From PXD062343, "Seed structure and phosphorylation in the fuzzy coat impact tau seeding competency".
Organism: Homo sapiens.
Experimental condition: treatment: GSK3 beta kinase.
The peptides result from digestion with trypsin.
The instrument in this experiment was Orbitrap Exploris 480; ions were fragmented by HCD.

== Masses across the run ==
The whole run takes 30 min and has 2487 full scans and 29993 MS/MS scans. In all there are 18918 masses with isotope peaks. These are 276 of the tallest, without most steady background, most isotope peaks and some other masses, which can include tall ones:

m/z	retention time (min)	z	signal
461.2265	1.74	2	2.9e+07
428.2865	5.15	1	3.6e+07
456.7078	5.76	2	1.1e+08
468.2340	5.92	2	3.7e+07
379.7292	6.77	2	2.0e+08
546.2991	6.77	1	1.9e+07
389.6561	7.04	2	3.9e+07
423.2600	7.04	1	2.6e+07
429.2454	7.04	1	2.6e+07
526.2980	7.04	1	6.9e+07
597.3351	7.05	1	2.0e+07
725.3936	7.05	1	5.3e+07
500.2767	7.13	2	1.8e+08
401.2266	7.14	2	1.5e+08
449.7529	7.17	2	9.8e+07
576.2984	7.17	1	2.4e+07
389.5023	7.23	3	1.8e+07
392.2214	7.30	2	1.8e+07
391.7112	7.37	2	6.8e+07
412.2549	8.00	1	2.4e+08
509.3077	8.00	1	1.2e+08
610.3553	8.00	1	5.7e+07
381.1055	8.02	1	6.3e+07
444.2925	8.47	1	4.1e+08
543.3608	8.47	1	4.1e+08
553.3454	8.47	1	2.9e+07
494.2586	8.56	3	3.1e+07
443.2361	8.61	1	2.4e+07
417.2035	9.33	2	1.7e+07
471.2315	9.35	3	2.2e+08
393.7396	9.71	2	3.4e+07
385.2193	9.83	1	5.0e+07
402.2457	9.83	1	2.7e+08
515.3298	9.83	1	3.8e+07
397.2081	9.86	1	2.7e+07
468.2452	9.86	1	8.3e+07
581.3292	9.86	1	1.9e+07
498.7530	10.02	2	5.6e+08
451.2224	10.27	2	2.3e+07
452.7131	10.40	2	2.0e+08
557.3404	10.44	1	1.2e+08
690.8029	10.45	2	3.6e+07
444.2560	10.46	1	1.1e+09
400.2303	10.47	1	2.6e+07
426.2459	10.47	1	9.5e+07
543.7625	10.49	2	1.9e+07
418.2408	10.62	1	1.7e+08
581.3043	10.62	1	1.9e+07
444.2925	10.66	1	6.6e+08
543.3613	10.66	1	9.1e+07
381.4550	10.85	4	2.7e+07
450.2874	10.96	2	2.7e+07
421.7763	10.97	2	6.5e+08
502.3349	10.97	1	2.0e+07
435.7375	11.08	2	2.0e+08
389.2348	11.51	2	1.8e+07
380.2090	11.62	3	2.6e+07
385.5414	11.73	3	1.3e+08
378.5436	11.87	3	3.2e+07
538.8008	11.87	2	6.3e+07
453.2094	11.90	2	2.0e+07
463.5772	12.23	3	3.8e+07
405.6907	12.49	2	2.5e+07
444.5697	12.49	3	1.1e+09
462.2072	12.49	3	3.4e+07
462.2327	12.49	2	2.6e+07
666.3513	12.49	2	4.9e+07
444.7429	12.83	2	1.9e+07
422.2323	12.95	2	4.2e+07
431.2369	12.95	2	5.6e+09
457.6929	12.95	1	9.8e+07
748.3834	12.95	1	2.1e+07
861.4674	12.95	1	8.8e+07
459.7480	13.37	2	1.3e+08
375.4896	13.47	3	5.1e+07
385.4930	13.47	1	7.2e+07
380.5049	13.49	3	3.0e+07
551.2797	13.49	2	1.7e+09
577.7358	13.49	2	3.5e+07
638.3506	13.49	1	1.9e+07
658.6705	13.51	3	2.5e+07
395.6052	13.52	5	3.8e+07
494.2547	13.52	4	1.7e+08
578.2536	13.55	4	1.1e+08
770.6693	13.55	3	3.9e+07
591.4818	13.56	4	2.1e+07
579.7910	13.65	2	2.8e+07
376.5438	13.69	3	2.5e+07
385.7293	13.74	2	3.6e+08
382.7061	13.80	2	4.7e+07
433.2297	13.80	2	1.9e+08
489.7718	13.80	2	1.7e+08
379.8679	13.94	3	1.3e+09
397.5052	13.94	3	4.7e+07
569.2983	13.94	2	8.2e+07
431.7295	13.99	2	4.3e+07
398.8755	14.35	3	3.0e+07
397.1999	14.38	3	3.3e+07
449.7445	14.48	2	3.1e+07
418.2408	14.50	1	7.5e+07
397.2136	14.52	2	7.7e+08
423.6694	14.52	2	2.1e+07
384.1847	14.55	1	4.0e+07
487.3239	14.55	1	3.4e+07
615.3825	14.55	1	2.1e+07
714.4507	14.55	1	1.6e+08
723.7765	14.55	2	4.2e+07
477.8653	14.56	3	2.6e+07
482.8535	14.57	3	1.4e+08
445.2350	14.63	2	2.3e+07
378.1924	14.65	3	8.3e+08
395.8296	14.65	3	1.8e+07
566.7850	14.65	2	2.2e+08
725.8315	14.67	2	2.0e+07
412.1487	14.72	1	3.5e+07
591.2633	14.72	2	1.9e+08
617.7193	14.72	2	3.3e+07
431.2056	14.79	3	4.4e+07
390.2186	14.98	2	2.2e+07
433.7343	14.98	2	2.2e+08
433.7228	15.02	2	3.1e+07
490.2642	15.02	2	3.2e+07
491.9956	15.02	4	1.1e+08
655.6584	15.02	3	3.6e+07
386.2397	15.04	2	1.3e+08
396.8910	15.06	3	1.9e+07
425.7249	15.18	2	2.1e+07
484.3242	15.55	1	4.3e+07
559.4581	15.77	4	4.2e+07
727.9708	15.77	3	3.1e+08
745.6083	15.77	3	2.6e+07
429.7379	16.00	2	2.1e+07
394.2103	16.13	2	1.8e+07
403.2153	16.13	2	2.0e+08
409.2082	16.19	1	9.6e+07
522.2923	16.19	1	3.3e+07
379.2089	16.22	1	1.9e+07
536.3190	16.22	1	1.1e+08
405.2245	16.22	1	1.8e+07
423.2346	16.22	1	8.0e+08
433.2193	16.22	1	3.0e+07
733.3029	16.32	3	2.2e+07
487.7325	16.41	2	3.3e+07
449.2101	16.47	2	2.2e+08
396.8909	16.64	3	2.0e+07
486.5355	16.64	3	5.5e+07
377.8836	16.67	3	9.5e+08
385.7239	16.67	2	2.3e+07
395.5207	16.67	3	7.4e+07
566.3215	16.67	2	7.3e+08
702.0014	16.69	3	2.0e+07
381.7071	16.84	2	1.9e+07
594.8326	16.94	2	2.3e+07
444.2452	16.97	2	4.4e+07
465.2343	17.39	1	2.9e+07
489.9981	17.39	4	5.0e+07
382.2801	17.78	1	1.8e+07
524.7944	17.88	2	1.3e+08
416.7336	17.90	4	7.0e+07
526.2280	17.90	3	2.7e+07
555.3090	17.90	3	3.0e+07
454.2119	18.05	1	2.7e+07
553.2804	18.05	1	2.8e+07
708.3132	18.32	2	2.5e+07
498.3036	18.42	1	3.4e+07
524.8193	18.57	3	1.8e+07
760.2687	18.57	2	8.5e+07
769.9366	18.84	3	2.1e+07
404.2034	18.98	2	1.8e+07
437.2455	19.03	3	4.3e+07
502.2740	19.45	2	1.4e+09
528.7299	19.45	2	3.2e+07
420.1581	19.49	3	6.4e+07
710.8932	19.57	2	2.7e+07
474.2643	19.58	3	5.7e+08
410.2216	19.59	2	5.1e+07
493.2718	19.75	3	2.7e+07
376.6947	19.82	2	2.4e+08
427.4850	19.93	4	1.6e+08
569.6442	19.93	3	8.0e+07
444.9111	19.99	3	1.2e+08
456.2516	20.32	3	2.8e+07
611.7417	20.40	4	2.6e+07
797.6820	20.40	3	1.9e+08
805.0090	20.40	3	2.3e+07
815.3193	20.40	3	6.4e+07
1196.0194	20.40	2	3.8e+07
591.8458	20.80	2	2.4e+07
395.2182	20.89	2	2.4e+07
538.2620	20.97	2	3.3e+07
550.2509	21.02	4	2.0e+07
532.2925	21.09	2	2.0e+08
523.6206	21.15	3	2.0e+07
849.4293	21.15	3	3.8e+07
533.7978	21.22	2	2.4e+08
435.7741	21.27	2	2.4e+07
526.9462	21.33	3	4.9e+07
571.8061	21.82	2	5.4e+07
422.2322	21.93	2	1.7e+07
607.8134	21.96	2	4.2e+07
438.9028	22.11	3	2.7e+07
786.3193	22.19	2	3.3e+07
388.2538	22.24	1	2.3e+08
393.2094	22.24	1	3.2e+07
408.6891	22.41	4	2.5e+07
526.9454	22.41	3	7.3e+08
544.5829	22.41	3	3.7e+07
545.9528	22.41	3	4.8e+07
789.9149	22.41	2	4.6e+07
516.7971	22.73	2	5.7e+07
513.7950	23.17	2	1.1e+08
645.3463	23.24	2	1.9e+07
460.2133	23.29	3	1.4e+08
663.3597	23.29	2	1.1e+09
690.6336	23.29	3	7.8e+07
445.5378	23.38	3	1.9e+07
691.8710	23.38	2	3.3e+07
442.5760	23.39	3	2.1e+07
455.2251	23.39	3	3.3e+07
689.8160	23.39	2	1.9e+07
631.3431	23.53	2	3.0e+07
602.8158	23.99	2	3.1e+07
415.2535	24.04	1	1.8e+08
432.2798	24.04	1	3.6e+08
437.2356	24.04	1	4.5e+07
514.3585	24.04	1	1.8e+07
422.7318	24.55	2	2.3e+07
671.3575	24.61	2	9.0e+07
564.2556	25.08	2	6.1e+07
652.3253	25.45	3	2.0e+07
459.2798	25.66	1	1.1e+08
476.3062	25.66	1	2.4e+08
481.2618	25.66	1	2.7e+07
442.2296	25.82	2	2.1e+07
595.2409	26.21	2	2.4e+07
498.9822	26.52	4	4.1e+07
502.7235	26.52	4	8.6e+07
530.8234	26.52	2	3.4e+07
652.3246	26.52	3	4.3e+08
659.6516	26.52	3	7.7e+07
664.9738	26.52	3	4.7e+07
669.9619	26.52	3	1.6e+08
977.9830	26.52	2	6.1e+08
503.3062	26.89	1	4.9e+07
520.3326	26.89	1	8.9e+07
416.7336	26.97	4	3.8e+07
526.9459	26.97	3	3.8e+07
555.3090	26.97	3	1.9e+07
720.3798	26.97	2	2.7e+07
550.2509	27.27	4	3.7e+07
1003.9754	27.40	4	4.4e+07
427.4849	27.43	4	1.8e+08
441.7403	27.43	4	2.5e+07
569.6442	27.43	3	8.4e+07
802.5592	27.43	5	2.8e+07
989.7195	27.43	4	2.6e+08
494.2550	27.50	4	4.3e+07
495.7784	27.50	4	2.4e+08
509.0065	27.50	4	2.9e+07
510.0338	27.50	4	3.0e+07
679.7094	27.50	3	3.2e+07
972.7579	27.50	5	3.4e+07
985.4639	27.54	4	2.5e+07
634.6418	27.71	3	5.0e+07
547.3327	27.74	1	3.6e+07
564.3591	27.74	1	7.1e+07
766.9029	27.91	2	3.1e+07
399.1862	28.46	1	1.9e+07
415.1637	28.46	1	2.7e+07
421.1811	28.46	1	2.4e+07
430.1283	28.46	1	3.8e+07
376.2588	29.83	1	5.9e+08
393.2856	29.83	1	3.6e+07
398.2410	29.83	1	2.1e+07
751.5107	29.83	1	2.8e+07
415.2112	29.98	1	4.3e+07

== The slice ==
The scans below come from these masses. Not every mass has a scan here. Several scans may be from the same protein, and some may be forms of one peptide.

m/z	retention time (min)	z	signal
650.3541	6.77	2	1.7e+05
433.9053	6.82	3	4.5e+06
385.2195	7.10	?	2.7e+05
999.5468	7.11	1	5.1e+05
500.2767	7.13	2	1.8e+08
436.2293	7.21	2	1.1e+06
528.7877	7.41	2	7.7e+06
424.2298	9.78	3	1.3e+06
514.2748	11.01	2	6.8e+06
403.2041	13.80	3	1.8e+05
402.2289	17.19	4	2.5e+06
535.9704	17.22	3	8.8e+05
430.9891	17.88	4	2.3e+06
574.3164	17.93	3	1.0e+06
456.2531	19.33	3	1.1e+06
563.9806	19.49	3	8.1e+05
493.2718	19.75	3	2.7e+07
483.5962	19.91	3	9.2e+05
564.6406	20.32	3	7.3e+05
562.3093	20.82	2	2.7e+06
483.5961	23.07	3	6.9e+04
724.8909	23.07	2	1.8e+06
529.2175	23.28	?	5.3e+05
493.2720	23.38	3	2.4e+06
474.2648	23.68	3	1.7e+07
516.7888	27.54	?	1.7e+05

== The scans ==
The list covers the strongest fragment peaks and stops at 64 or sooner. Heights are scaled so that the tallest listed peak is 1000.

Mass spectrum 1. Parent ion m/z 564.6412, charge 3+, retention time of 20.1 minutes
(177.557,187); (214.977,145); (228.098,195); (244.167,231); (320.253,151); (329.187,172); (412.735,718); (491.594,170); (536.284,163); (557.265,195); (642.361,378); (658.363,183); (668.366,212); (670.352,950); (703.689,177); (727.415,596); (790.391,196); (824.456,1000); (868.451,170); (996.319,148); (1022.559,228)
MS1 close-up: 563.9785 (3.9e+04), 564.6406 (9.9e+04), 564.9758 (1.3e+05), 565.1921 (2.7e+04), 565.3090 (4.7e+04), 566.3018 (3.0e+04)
Putative peptide: (fo)-SRTPSLPTPPTREPK (confidence 0.25); else S(fo)RTPSLPTPPTREPK (confidence 0.05); else SRTPS(fo)LPTPPTREPK (confidence 0.05)
The fragments leave the site open.
Peak annotations for the first candidate: y2 244.167 | y7^2 412.735 | b5 557.265 | a6 642.361 | b6 670.352 | y6 727.415 | y7 824.456 | b8 868.451 | y9 1022.559

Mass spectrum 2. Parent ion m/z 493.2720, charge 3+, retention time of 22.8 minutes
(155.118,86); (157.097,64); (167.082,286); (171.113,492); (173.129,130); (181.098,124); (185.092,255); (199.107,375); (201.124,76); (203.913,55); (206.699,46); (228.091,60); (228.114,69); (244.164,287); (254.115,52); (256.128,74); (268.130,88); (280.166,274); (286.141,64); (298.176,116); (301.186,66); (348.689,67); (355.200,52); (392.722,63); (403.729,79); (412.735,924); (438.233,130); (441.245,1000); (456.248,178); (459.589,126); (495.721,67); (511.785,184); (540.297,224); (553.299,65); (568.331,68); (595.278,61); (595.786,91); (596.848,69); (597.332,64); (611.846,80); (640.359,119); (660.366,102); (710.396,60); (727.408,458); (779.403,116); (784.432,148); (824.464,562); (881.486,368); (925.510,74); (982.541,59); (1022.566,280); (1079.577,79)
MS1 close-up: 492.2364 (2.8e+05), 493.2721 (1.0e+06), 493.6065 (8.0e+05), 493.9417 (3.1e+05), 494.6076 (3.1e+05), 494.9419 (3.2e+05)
Putative peptide: unidentified

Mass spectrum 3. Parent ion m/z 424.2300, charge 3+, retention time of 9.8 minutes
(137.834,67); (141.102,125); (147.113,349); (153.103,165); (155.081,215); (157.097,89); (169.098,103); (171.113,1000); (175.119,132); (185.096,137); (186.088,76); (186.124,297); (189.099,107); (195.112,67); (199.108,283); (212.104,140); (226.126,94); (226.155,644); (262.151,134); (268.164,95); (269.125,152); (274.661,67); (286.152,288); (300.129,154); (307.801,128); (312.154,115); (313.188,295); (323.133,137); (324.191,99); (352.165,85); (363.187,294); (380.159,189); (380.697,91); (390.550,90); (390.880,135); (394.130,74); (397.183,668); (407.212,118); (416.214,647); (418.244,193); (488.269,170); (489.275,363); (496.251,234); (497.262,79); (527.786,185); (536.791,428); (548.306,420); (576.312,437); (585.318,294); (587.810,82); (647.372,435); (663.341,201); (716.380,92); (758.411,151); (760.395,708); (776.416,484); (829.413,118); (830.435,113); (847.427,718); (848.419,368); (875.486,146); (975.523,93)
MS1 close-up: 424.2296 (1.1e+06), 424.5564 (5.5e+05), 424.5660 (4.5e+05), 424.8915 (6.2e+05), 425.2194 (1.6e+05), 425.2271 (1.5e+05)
Putative peptide: TPPKSPSSAK(fo)SR (confidence 0.80); else TPPKSPSSAKS(fo)R (confidence 0.10)
The fragments leave the site open.
Peak annotations for the first candidate: a2 171.113 | y1 175.119 | b2 199.108 | y2 262.151 | a3 268.164 | int. PKS 313.188 | y7^2 380.697 | y11^3 390.550 | y3 418.244 | y9^2 488.269 | y4 489.275 | y10-18^2 527.786 | y10^2 536.791 | y5 576.312 | y11^2 585.318 | y6 663.341 | y7 760.395 | y8-18 829.413 | y8 847.427 | y9 975.523

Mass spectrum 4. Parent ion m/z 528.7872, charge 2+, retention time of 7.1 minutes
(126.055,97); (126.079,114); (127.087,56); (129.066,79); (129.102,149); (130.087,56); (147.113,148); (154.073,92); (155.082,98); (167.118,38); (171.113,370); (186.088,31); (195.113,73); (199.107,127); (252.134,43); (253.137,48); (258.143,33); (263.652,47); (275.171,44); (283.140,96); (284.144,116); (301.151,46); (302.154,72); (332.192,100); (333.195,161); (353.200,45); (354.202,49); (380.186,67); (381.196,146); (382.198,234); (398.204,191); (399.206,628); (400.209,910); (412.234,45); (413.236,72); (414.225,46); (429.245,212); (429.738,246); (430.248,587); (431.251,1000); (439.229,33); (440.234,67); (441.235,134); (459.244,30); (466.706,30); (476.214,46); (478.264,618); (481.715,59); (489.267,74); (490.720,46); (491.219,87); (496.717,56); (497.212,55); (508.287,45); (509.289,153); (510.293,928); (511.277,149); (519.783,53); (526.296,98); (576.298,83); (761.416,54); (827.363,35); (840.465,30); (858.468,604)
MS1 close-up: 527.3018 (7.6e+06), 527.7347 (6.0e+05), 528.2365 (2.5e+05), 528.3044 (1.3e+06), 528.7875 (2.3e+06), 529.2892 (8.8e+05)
Putative peptide: TPPK(cam)SPSSAK (confidence 0.75)
Peak annotations: y1-18 129.102 | y1-17 130.087 | y1 147.113 | a2 171.113 | b2 199.107 | y8^2 429.738 | y9^2 478.264 | y5 489.267 | parent-18^2 519.783 | y6 576.298 | y7 761.416 | y8-18 840.465 | y8 858.468

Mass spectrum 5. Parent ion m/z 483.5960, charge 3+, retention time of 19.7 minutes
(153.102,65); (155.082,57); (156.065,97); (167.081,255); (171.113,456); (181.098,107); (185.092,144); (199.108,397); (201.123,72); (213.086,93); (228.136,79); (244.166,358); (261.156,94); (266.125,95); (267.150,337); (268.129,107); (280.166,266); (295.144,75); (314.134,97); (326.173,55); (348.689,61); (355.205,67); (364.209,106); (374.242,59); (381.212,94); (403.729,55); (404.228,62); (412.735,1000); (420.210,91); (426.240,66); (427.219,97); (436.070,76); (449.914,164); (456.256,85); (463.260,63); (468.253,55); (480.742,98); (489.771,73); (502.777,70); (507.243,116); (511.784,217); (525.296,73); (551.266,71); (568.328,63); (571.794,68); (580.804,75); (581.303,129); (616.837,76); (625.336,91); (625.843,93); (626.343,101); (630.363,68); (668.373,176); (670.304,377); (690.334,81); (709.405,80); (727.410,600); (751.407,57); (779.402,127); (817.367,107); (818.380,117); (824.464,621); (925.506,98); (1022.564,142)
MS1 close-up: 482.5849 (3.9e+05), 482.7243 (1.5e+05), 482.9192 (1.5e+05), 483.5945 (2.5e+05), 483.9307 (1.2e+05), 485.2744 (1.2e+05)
Putative peptide: TPS(fo)LPTPPTREPK (confidence 0.85)
Peak annotations: a2 171.113 | b2-18 181.098 | int. PS(fo)-28 185.092 | b2 199.108 | int. PS(fo) 213.086 | y2 244.166 | b3 314.134 | int. PS(fo)L 326.173 | y6-18^2 355.205 | y6^2 364.209 | y7-18^2 403.729 | y7^2 412.735 | b4 427.219 | y12^3 449.914 | y8^2 463.260 | y9-18^2 502.777 | y9^2 511.784 | y10^2 568.328 | int. PPTRE 581.303 | y11-18^2 616.837 | y11^2 625.843 | y11^2 13C 626.343 | y5 630.363 | y6-18 709.405 | y6 727.410 | y7 824.464 | y8 925.506 | y9 1022.564

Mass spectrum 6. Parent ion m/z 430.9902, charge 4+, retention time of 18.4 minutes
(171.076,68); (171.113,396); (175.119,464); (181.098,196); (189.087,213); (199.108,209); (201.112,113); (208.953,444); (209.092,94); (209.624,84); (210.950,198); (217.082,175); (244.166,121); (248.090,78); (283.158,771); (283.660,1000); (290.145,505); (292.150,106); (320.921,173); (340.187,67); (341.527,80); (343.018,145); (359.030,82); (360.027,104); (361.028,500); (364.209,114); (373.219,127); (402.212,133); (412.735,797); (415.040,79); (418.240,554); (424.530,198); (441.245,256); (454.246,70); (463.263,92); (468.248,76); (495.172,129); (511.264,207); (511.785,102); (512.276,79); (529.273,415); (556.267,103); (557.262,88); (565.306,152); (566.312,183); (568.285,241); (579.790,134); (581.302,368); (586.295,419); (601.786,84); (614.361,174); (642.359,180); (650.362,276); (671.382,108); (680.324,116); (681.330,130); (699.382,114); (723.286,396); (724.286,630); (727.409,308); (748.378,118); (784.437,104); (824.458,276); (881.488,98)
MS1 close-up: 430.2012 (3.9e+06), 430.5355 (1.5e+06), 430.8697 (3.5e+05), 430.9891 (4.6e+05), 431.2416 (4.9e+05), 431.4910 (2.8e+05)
Compared with scan 5, this peptide measures about 272.17 Da heavier. Recurring here: that scan's y2, y6, y6^2, y7, y7^2, y8^2 and y9^2. Shifted by that mass: scan 5's b3 to 586.295 (b5 here), b4 to 699.382 (b6 here).
Putative peptide: (cam)-SRTPSLPTPPTREPK (confidence 0.55)
Peak annotations: y2 244.166 | y9^3 341.527 | y6^2 364.209 | b3 402.212 | y7^2 412.735 | y8-18^2 454.246 | y8^2 463.263 | y9^2 511.785 | y4-17 512.276 | b5-18 568.285 | int. PPTRE 581.302 | b5 586.295 | int. PTPPTR 650.362 | a6 671.382 | b6 699.382 | y6 727.409 | y7 824.458

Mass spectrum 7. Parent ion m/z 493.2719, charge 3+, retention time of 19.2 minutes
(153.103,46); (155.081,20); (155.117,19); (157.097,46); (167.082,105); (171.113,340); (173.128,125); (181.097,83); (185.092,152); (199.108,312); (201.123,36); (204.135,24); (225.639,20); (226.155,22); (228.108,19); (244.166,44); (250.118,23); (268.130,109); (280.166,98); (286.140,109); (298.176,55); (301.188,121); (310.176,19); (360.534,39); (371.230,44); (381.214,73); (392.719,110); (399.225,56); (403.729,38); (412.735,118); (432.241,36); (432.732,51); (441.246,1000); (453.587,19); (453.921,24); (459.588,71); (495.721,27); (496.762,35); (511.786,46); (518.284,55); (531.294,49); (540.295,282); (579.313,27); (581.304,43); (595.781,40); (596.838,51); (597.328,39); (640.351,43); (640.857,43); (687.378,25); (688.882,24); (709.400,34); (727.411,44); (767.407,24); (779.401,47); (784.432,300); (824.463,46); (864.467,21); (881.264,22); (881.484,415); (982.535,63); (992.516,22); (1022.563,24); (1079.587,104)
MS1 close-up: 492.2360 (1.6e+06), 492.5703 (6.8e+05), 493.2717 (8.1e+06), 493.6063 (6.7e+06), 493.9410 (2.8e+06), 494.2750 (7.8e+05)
Compared with scan 5, this peptide measures about 29.03 Da heavier. The peaks in common include scan 5's b2 and y2. Moved by the same mass, divided by the ion's charge: scan 5's y11^2 to 640.351, y12^3 to 459.588.
Putative peptide: TPSLPTPPTRE(cam)PK (confidence 0.60); else TPSLPTPPTREPK(cam) (confidence 0.10)
The fragments leave the site open.
Peak annotations for the first candidate: int. PS-28 157.097 | int. PS-18 167.082 | a2 171.113 | int. SL-28 173.128 | b2-18 181.097 | int. PS 185.092 | b2 199.108 | int. SL 201.123 | y2-18 226.155 | y2 244.166 | b3-18 268.130 | int. PSL-18 280.166 | b3 286.140 | int. PSL 298.176 | a4 371.230 | b4-18 381.214 | y6^2 392.719 | b4 399.225 | y7-18^2 432.241 | y7-17^2 432.732 | y7^2 441.246 | y12^3 459.588 | y9-18^2 531.294 | y9^2 540.295 | b6-18 579.313 | y10^2 596.838 | b6 597.328 | y11^2 640.351 | y11^2 13C 640.857 | y5 687.378 | y12^2 688.882 | y6-17 767.407 | y6 784.432 | y7-17 864.467 | y7 881.484 | y8 982.535 | y9 1079.587

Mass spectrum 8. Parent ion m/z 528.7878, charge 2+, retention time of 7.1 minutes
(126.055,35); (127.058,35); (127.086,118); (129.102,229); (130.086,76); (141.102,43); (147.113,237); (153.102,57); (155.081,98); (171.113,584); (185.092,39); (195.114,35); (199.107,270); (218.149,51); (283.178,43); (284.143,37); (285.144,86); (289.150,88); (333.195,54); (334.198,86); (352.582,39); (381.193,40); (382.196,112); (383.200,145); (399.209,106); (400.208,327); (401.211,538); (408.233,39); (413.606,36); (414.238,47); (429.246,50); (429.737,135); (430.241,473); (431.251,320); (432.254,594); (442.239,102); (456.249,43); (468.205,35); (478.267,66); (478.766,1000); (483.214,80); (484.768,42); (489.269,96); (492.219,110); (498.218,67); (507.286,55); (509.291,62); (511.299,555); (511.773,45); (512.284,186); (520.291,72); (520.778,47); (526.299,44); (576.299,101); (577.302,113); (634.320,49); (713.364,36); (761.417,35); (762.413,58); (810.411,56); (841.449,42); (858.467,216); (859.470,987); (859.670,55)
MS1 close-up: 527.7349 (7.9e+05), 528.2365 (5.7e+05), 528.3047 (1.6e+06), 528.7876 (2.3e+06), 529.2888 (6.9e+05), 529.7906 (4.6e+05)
Putative peptide: TPPK(cam)SPSSAK (confidence 0.90)
Peak annotations: y1-18 129.102 | y1-17 130.086 | y1 147.113 | a2 171.113 | b2 199.107 | y2 218.149 | y8^2 429.737 | y9^2 478.267 | y5 489.269 | y6 576.299 | y7 761.417 | y8-17 841.449 | y8 858.467

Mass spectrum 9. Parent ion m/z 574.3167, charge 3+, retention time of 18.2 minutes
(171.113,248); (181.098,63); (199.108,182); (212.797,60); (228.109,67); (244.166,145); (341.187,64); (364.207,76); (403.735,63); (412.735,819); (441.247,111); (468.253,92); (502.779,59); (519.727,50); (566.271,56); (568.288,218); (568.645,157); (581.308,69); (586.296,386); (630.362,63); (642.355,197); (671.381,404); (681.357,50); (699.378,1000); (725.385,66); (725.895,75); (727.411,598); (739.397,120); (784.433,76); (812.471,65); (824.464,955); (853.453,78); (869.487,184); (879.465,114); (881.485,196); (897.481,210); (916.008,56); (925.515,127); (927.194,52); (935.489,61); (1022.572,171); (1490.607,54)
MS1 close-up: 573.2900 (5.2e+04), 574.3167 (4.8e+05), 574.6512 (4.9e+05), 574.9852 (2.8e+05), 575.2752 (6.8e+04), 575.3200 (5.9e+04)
Against scan 5, this peptide measures about 272.16 Da heavier. Shared peaks include scan 5's y2, y5, y6, y6^2, y7, y7^2, y8 and y9. Moved by the same mass: that scan's b3 to 586.296 (b5 here), b4 to 699.378 (b6 here).
Putative peptide: (cam)-SRTPSLPTPPTREPK (confidence 0.70)
Peak annotations: int. TP-28 171.113 | int. TP-18 181.098 | int. TP 199.108 | y2 244.166 | b6-18^2 341.187 | y6^2 364.207 | y7-18^2 403.735 | y7^2 412.735 | y9-18^2 502.779 | b5-18 568.288 | parent-17^3 568.645 | int. PPTRE 581.308 | b5 586.296 | y5 630.362 | a6 671.381 | b6 699.378 | y6 727.411 | b13^2 739.397 | y7 824.464 | a8 869.487 | b8-18 879.465 | b8 897.481 | y8 925.515 | y9 1022.572

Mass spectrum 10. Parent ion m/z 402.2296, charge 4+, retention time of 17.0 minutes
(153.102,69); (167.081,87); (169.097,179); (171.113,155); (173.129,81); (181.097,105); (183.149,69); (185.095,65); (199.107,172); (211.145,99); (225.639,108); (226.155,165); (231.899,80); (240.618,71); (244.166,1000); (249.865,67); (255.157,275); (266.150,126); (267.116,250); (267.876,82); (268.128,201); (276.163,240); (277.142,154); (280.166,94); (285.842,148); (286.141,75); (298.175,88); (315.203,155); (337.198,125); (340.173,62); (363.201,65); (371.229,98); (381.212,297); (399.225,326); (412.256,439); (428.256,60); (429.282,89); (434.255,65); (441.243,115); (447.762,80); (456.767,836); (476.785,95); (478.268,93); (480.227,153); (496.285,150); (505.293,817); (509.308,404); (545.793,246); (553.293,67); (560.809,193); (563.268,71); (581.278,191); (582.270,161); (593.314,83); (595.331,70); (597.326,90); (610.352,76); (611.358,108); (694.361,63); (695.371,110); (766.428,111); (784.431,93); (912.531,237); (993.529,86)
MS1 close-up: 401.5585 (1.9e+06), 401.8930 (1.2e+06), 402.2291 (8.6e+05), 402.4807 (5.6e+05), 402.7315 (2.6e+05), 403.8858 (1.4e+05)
Putative peptide: TPSLPTPPTREPK(cam)K (confidence 0.60); else TPSLPTPPTREPKK(cam) (confidence 0.05)
The fragments leave the site open.
Peak annotations for the first candidate: a2 171.113 | b2-18 181.097 | int. LP-28 183.149 | b2 199.107 | int. LP 211.145 | b3-18 268.128 | int. PSL-18 280.166 | b3 286.141 | int. PSL 298.175 | y2-17 315.203 | y8^3 337.198 | a4 371.229 | b4-18 381.212 | b4 399.225 | y3-17 412.256 | y3 429.282 | y7-18^2 447.762 | y7^2 456.767 | b5-18 478.268 | y8^2 505.293 | b6 597.326 | y7 912.531

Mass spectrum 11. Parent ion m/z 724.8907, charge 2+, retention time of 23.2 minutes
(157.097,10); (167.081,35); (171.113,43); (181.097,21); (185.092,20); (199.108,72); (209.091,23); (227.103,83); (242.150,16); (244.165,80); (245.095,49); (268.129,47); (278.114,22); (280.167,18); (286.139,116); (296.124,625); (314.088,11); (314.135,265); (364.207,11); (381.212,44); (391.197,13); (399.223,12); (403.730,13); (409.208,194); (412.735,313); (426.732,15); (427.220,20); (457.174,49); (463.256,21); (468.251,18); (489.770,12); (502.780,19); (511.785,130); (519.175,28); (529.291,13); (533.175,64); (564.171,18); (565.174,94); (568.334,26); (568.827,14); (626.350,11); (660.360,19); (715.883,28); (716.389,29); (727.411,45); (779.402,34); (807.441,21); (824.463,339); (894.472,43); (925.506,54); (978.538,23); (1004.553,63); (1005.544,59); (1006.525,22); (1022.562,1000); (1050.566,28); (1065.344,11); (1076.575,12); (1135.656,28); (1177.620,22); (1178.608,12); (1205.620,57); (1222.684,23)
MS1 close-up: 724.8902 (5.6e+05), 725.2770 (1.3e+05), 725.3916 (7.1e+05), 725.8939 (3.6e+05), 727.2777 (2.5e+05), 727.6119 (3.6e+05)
The same neutral mass as scan 5, in a different charge state, but 3 min later. A modification may sit on another residue here, which would move the fragments between the two sites. Shared peaks include scan 5's y6, y6^2, y7, y7^2, y8, y8^2, y9 and y9^2.
Putative peptide: (fo)-TPSLPTPPTREPK (confidence 0.85)
Peak annotations: int. PS-28 157.097 | int. PS-18 167.081 | int. PS 185.092 | a2 199.108 | b2-18 209.091 | b2 227.103 | y2 244.165 | a3 286.139 | b3-18 296.124 | b3 314.135 | y6^2 364.207 | a4 399.223 | y7-18^2 403.730 | b4-18 409.208 | y7^2 412.735 | b4 427.220 | y8^2 463.256 | y9-18^2 502.780 | y9^2 511.785 | parent-18^2 715.883 | parent-18^2 13C 716.389 | y6 727.411 | y7-17 807.441 | y7 824.463 | y8 925.506 | y9-18 1004.553 | y9-17 1005.544 | y9 1022.562 | b10 1076.575 | y10 1135.656 | a11 1177.620 | b11 1205.620 | y11 1222.684

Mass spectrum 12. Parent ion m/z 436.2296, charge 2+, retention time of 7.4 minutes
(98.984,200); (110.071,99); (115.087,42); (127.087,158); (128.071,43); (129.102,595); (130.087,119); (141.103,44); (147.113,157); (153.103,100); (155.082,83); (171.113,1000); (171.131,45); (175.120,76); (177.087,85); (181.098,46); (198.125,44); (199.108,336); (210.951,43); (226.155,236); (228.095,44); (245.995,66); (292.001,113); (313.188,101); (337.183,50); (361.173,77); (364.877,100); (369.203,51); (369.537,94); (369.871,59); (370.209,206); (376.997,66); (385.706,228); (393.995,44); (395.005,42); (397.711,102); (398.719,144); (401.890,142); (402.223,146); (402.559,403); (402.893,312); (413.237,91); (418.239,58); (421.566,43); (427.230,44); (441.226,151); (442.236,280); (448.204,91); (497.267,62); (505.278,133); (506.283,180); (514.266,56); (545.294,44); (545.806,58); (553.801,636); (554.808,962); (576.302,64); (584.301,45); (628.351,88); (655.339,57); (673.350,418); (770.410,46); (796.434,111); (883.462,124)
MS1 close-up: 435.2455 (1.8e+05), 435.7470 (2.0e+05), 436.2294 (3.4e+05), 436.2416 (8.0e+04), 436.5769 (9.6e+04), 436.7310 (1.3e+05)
Against scan 8, the neutral mass is about 185.12 Da lighter. Shared peaks include scan 8's b2. Moved by the same mass, divided by the ion's charge: that scan's y7 to 576.302 (y6 here), y8 to 673.350 (y7 here), y8^2 to 337.183 (y7^2 here), y9^2 to 385.706 (y8^2 here).
Putative peptide: TPPKSPSSA (confidence 0.99)
Peak annotations: a2 171.113 | y2 177.087 | b2-18 181.098 | b2 199.108 | int. PKS 313.188 | y7^2 337.183 | y4 361.173 | y8^2 385.706 | parent-18^2 427.230 | y5 448.204 | y6 576.302 | int. PKSPSS 584.301 | y7-18 655.339 | y7 673.350 | y8 770.410

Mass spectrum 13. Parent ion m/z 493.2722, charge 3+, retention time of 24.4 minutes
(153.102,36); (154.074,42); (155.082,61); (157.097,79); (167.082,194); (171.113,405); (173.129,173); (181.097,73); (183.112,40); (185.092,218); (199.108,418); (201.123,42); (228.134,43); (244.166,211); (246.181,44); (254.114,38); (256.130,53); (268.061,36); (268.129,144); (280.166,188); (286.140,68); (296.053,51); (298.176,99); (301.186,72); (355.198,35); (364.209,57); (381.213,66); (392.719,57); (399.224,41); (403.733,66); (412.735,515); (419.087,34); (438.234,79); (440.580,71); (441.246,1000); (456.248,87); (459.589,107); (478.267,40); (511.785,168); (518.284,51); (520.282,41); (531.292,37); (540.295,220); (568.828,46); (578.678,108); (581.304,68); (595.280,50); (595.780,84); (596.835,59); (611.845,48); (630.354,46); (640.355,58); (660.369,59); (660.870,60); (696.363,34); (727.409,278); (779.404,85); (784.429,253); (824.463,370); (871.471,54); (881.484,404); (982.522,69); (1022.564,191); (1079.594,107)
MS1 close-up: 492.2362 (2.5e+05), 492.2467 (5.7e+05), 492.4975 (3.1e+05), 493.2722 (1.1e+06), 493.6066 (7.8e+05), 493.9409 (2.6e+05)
Putative peptide: not identified

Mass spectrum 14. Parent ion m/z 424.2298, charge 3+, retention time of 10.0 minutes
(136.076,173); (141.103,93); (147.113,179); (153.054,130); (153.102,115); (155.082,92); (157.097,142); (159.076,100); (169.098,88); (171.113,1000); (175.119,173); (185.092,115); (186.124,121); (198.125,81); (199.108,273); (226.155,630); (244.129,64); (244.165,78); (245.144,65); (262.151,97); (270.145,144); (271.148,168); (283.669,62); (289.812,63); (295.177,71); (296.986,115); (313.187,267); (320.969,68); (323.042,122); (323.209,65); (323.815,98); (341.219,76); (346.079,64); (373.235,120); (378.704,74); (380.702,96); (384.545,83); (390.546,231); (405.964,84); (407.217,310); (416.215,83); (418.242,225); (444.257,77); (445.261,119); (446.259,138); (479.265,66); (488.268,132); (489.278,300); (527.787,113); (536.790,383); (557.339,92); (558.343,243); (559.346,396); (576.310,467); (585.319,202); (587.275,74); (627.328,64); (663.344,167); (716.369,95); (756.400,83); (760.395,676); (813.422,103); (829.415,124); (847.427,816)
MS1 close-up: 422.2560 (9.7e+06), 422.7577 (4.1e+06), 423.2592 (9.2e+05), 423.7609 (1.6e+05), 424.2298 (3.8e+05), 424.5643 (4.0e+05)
Compared with scan 8, this peptide measures about 214.11 Da heavier. The peaks in common include scan 8's b2. Moved by the same mass, divided by the ion's charge: that scan's y8^2 to 536.790 (y10^2 here), y9^2 to 585.319 (y11^2 here).
Putative peptide: TPPKSPSSAK(fo)SR (confidence 0.70); else TPPKSPSSAKS(fo)R (confidence 0.15)
The fragments leave the site open.
Peak annotations for the first candidate: int. SP-28 157.097 | int. SA 159.076 | a2 171.113 | y1 175.119 | int. SP 185.092 | b2 199.108 | int. PK 226.155 | int. K(fo)S 244.129 | y4^2 245.144 | y2 262.151 | int. PKS-18 295.177 | int. PKS 313.187 | int. PPK 323.209 | y7^2 380.702 | y11^3 390.546 | y3 418.242 | y9^2 488.268 | y4 489.278 | y10-18^2 527.787 | y10^2 536.790 | y5 576.310 | y11^2 585.319 | y6 663.344 | y7 760.395 | y8-18 829.415 | y8 847.427

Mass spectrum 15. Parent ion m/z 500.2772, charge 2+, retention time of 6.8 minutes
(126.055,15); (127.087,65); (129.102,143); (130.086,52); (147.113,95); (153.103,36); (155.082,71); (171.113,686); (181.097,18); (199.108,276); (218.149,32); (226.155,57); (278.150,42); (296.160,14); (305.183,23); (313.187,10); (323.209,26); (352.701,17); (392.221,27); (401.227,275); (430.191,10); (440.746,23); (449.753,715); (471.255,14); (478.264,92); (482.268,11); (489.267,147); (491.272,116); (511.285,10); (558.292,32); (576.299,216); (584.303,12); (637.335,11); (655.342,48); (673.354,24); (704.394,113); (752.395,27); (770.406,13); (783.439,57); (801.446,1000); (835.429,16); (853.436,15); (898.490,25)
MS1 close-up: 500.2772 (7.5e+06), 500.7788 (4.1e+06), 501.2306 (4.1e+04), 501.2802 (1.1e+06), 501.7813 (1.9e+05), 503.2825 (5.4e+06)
Compared with scan 8, this peptide measures about 57.02 Da lighter. The peaks in common include that scan's b2, y1, y2, y5 and y6. Moved by the same mass, divided by the ion's charge: that scan's y7 to 704.394, y8 to 801.446, y8^2 to 401.227, y9^2 to 449.753.
Putative peptide: TPPKSPSSAK (confidence 0.99)
Peak annotations: y1-18 129.102 | y1-17 130.086 | y1 147.113 | a2 171.113 | b2-18 181.097 | b2 199.108 | y2 218.149 | int. PK 226.155 | b3-18 278.150 | b3 296.160 | y3 305.183 | int. PKS 313.187 | int. PPK 323.209 | y7^2 352.701 | y8^2 401.227 | y9-18^2 440.746 | y9^2 449.753 | y5-18 471.255 | y5 489.267 | parent-18^2 491.272 | b5 511.285 | y6-18 558.292 | y6 576.299 | int. PKSPSS 584.303 | y7 704.394 | y8-18 783.439 | y8 801.446 | b9-18 835.429 | b9 853.436

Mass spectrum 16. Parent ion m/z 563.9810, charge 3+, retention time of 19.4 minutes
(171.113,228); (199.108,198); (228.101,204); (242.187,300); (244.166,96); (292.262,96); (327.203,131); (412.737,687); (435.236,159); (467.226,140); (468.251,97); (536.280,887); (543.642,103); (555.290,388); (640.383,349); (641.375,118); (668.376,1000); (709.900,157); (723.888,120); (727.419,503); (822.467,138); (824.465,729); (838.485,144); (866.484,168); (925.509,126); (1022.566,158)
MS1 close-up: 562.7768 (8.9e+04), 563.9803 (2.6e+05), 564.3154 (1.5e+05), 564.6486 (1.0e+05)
Against scan 11, this peptide measures about 241.15 Da heavier. Recurring here: that scan's y2, y6, y7, y7^2, y8 and y9. Moved by the same mass: that scan's b2 to 468.251 (b4 here), b3 to 555.290 (b5 here), b4 to 668.376 (b6 here).
Putative peptide: (+26)-SRTPSLPTPPTREPK (confidence 0.85)
Peak annotations: int. TP-28 171.113 | int. TP 199.108 | y2 244.166 | y7^2 412.737 | b4 468.251 | b5 555.290 | a6 640.383 | b6 668.376 | b13^2 723.888 | y6 727.419 | y7 824.465 | a8 838.485 | b8 866.484 | y8 925.509 | y9 1022.566

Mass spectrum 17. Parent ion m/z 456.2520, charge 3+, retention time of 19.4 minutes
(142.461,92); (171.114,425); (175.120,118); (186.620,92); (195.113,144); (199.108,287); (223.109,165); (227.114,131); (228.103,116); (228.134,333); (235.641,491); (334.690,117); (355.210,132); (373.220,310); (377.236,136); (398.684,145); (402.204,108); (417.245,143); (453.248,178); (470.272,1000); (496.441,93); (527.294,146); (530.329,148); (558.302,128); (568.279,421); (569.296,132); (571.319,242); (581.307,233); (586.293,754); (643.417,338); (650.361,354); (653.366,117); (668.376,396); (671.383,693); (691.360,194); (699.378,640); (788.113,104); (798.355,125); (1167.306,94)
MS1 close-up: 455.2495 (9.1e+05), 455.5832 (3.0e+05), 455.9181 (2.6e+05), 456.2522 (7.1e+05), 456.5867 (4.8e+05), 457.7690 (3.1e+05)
Putative peptide: (cam)-SRTPSLPTPPTR (confidence 0.70)
Peak annotations: int. TP-28 171.114 | y1 175.120 | int. PP 195.113 | int. TP 199.108 | y4^2 235.641 | y6^2 334.690 | y3-18 355.210 | y3 373.220 | b3 402.204 | y4-17 453.248 | y4 470.272 | a5 558.302 | b5-18 568.279 | y5 571.319 | b5 586.293 | y6-18 650.361 | y6 668.376 | a6 671.383 | b6 699.378

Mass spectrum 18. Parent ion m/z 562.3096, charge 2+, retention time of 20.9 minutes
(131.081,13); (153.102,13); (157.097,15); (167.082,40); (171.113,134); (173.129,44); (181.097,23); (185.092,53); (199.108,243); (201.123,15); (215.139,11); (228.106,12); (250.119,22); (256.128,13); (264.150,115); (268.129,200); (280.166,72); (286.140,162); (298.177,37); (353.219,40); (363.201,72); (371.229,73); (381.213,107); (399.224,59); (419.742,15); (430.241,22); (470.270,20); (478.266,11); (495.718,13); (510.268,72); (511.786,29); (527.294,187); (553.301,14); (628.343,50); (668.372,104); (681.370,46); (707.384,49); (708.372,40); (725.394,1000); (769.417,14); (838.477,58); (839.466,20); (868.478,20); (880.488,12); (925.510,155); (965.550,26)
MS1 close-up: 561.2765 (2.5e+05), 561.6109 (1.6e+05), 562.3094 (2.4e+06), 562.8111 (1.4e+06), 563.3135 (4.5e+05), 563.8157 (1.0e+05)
Putative peptide: not identified

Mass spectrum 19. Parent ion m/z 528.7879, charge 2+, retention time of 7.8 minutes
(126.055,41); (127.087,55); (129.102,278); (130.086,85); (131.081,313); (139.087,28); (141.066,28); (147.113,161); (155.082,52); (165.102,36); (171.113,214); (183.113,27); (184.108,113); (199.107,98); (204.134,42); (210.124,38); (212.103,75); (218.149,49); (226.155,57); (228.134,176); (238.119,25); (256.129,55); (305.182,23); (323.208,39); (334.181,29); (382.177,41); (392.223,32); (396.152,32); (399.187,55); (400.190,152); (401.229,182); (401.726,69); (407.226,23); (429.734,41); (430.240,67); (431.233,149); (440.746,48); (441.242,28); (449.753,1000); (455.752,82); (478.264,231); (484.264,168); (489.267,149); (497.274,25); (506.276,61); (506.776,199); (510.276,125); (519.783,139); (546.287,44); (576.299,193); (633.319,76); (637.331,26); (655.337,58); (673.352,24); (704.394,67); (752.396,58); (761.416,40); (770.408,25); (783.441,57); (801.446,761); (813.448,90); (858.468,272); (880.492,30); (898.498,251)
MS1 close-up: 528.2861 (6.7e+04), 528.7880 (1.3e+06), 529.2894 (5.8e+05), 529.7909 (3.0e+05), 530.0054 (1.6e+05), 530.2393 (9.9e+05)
Same precursor as scan 8. A modification may sit on another residue here, which would move the fragments between the two sites. Recurring here: scan 8's y1, y2, y5 and y6.
Putative peptide: (cam)-TPPKSPSSAK (confidence 0.85)
Peak annotations: y1-18 129.102 | y1-17 130.086 | a1 131.081 | y1 147.113 | y2 218.149 | int. PK 226.155 | a2 228.134 | b2-18 238.119 | b2 256.129 | y3 305.182 | int. PPK 323.208 | y8-18^2 392.223 | y8^2 401.229 | y9-18^2 440.746 | y9-17^2 441.242 | y9^2 449.753 | y5 489.267 | int. PKSPS 497.274 | parent-18^2 519.783 | y6 576.299 | y7 704.394 | b7 752.396 | y8-18 783.441 | y8 801.446 | y9-18 880.492 | y9 898.498

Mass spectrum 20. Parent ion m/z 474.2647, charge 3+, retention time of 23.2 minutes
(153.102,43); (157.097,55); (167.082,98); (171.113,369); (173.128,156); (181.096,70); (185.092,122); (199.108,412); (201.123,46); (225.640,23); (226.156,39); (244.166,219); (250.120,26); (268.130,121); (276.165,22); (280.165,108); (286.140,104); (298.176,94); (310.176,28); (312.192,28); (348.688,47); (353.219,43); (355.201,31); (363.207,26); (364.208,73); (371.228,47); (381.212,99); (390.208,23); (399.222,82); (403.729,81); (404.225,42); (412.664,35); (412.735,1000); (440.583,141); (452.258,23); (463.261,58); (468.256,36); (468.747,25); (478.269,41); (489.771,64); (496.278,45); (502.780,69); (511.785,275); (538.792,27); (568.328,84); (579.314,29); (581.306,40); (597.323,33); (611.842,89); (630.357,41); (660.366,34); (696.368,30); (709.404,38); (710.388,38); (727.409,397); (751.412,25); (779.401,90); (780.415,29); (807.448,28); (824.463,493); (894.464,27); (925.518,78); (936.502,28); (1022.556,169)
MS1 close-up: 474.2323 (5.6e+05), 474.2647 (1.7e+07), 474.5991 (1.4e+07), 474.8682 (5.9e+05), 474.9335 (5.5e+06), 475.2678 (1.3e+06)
Against scan 5, this peptide measures about 27.99 Da lighter. The peaks in common include that scan's y6^2, y7, y7^2, y8, y8^2, y9, y9^2 and y10^2. Shifted by that mass, divided by the ion's charge: scan 5's b3 to 286.140, b4 to 399.222, y11^2 to 611.842, y12^3 to 440.583.
Putative peptide: TPSLPTPPTREPK (confidence 0.99)
Peak annotations: int. PS-28 157.097 | int. PS-18 167.082 | a2 171.113 | int. SL-28 173.128 | b2-18 181.096 | int. PS 185.092 | b2 199.108 | int. SL 201.123 | y2-18 226.156 | y2 244.166 | b3-18 268.130 | int. PSL-18 280.165 | b3 286.140 | int. PSL 298.176 | int. LPT 312.192 | y3-18 355.201 | y6^2 364.208 | a4 371.228 | b4-18 381.212 | b4 399.222 | y7-18^2 403.729 | y7-17^2 404.225 | y7^2 412.735 | y12^3 440.583 | int. PPTR 452.258 | y8^2 463.261 | parent-18^3 468.256 | b5-18 478.269 | b5 496.278 | y9-18^2 502.780 | y9^2 511.785 | y10^2 568.328 | b6-18 579.314 | int. PPTRE 581.306 | b6 597.323 | y11^2 611.842 | y5 630.357 | y12^2 660.366 | y6-18 709.404 | y6-17 710.388 | y6 727.409 | y7 824.463 | y8 925.518 | y9 1022.556

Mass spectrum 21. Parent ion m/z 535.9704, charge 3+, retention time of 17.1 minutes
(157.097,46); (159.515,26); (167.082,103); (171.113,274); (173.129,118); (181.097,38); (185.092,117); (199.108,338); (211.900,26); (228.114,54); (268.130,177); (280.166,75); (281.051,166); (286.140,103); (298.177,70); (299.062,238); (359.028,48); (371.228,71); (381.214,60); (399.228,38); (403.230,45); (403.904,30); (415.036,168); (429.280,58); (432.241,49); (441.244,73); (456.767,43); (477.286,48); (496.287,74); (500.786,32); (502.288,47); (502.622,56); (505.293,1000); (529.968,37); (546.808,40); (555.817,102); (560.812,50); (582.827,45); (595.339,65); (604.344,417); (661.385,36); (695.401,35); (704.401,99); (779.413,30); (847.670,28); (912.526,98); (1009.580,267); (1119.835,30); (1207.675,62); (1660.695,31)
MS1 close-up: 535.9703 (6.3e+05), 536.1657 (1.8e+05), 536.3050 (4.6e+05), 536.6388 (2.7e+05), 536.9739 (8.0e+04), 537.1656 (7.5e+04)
Compared with scan 20, this peptide measures about 185.12 Da heavier. Shared peaks include that scan's b2, b3 and b4. Moved by the same mass, divided by the ion's charge: that scan's y2 to 429.280 (y3 here), y6 to 912.526 (y7 here), y6^2 to 456.767 (y7^2 here), y7 to 1009.580 (y8 here), y7^2 to 505.293 (y8^2 here).
Putative peptide: TPSLPTPPTREPK(cam)K (confidence 0.65); else TPSLPTPPTREPKK(cam) (confidence 0.05)
The fragments leave the site open.
Peak annotations for the first candidate: int. PS-28 157.097 | int. PS-18 167.082 | a2 171.113 | b2-18 181.097 | int. PS 185.092 | b2 199.108 | b3-18 268.130 | int. PSL-18 280.166 | b3 286.140 | int. PSL 298.177 | a4 371.228 | b4-18 381.214 | b4 399.228 | y3 429.280 | y7^2 456.767 | y8-18^2 496.287 | y13^3 502.288 | y13^3 13C 502.622 | y8^2 505.293 | parent-18^3 529.968 | y9-18^2 546.808 | y9^2 555.817 | y10-18^2 595.339 | y10^2 604.344 | y12-18^2 695.401 | y12^2 704.401 | y7 912.526 | y8 1009.580 | y10 1207.675

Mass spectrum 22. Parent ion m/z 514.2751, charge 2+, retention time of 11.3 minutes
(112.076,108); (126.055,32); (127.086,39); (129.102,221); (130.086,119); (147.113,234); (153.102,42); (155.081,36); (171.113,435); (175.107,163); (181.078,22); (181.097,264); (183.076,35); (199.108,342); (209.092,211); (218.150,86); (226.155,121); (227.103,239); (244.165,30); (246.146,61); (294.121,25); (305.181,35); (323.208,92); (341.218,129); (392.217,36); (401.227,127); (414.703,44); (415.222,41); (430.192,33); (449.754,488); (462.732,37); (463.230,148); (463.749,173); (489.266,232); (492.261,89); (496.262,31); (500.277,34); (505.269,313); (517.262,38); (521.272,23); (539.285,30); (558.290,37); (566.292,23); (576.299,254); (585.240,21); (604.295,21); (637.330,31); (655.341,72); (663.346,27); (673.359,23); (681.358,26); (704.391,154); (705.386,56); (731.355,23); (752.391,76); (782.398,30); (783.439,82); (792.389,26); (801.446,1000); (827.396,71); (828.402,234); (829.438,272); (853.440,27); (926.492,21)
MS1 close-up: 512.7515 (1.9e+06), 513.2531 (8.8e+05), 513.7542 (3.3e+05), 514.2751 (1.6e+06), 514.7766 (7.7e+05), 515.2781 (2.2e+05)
Against scan 15, the neutral mass is about 28.00 Da heavier. Recurring here: scan 15's y2, y3, y5, y6, y7, y8, y8^2 and y9^2. Moved by the same mass: that scan's b2 to 227.103, b5 to 539.285.
Putative peptide: (fo)-TPPKSPSSAK (confidence 0.60); else T(fo)PPKSPSSAK (confidence 0.20)
The fragments leave the site open.
Peak annotations for the first candidate: y1-18 129.102 | y1-17 130.086 | y1 147.113 | a2 199.108 | b2-18 209.092 | y2 218.150 | int. PK 226.155 | b2 227.103 | y3 305.181 | int. PPK 323.208 | y4 392.217 | y8^2 401.227 | y9^2 449.754 | y5 489.266 | parent-18^2 505.269 | b5-18 521.272 | b5 539.285 | y6-18 558.290 | y6 576.299 | y7 704.391 | y8-18 783.439 | b8-18 792.389 | y8 801.446

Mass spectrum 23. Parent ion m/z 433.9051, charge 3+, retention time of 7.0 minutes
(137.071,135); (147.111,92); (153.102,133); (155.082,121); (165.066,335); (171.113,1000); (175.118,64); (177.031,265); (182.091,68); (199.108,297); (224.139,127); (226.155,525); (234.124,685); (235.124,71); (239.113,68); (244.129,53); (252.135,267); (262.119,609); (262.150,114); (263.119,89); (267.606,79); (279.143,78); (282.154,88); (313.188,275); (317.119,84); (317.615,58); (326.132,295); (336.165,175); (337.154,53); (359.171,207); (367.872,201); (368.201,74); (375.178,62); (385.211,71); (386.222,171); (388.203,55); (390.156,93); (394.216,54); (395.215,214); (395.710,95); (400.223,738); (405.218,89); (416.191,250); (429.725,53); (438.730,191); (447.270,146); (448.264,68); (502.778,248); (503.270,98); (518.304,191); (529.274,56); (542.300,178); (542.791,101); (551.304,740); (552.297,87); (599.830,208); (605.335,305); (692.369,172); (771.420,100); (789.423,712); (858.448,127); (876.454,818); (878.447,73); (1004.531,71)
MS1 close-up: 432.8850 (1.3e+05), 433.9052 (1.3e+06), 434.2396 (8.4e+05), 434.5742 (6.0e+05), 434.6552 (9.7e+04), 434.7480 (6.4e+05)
Against scan 8, the neutral mass is about 243.13 Da heavier. The peaks in common include that scan's b2. Shifted by that mass, divided by the ion's charge: scan 8's y8^2 to 551.304 (y10^2 here), y9^2 to 599.830 (y11^2 here).
Putative peptide: TPPKSPSSAK(cam)SR (confidence 0.90)
Peak annotations: a2 171.113 | y1 175.118 | b2 199.108 | y3^2 224.139 | int. PK 226.155 | y2 262.150 | int. PKS 313.188 | y10^3 367.872 | y7^2 395.215 | y11^3 400.223 | y8-18^2 429.725 | y8^2 438.730 | y3 447.270 | y9^2 502.778 | y4 518.304 | y10-18^2 542.300 | y10-17^2 542.791 | y10^2 551.304 | y11^2 599.830 | y5 605.335 | y6 692.369 | y7 789.423 | y8-18 858.448 | y8 876.454

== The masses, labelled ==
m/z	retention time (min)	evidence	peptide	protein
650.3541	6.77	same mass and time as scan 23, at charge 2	TPPKSPSSAK(cam)SR	MAPT
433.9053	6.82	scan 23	TPPKSPSSAK(cam)SR	MAPT
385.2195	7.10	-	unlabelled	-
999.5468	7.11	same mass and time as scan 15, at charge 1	TPPKSPSSAK	MAPT
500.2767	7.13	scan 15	TPPKSPSSAK	MAPT
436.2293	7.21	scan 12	TPPKSPSSA	MAPT
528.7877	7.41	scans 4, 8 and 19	TPPK(cam)SPSSAK	MAPT
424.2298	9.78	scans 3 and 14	TPPKSPSSAK(fo)SR (site uncertain)	MAPT
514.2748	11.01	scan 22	(fo)-TPPKSPSSAK (uncertain)	MAPT, if the peptide is right
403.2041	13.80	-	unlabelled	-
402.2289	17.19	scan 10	TPSLPTPPTREPK(cam)K (uncertain)	MAPT, if the peptide is right
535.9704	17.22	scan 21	TPSLPTPPTREPK(cam)K (uncertain)	MAPT, if the peptide is right
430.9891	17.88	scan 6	(cam)-SRTPSLPTPPTREPK (uncertain)	MAPT, if the peptide is right
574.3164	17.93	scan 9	(cam)-SRTPSLPTPPTREPK (uncertain)	MAPT, if the peptide is right
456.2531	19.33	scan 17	(cam)-SRTPSLPTPPTR (uncertain)	MAPT, if the peptide is right
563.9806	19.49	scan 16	(+26)-SRTPSLPTPPTREPK	MAPT
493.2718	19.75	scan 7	TPSLPTPPTRE(cam)PK (uncertain)	MAPT, if the peptide is right
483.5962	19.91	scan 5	TPS(fo)LPTPPTREPK	MAPT
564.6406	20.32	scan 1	(fo)-SRTPSLPTPPTREPK (only a guess)	MAPT, if the peptide is right
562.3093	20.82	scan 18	unlabelled	-
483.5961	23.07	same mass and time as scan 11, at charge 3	(fo)-TPSLPTPPTREPK	MAPT
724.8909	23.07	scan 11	(fo)-TPSLPTPPTREPK	MAPT
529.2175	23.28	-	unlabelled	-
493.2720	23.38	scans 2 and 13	unlabelled	-
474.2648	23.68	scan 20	TPSLPTPPTREPK	MAPT
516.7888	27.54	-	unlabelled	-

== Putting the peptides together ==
- Scans 3, 5, 8, 11, 12, 14, 15, 16, 19, 20 and 23: 5 peptides of Microtubule-associated protein tau (MAPT, P10636). These scans cover residues 527-541 and 548-559 of its 758 residues. Scans 1, 4, 6, 7, 9, 10, 17, 21 and 22 may belong here too.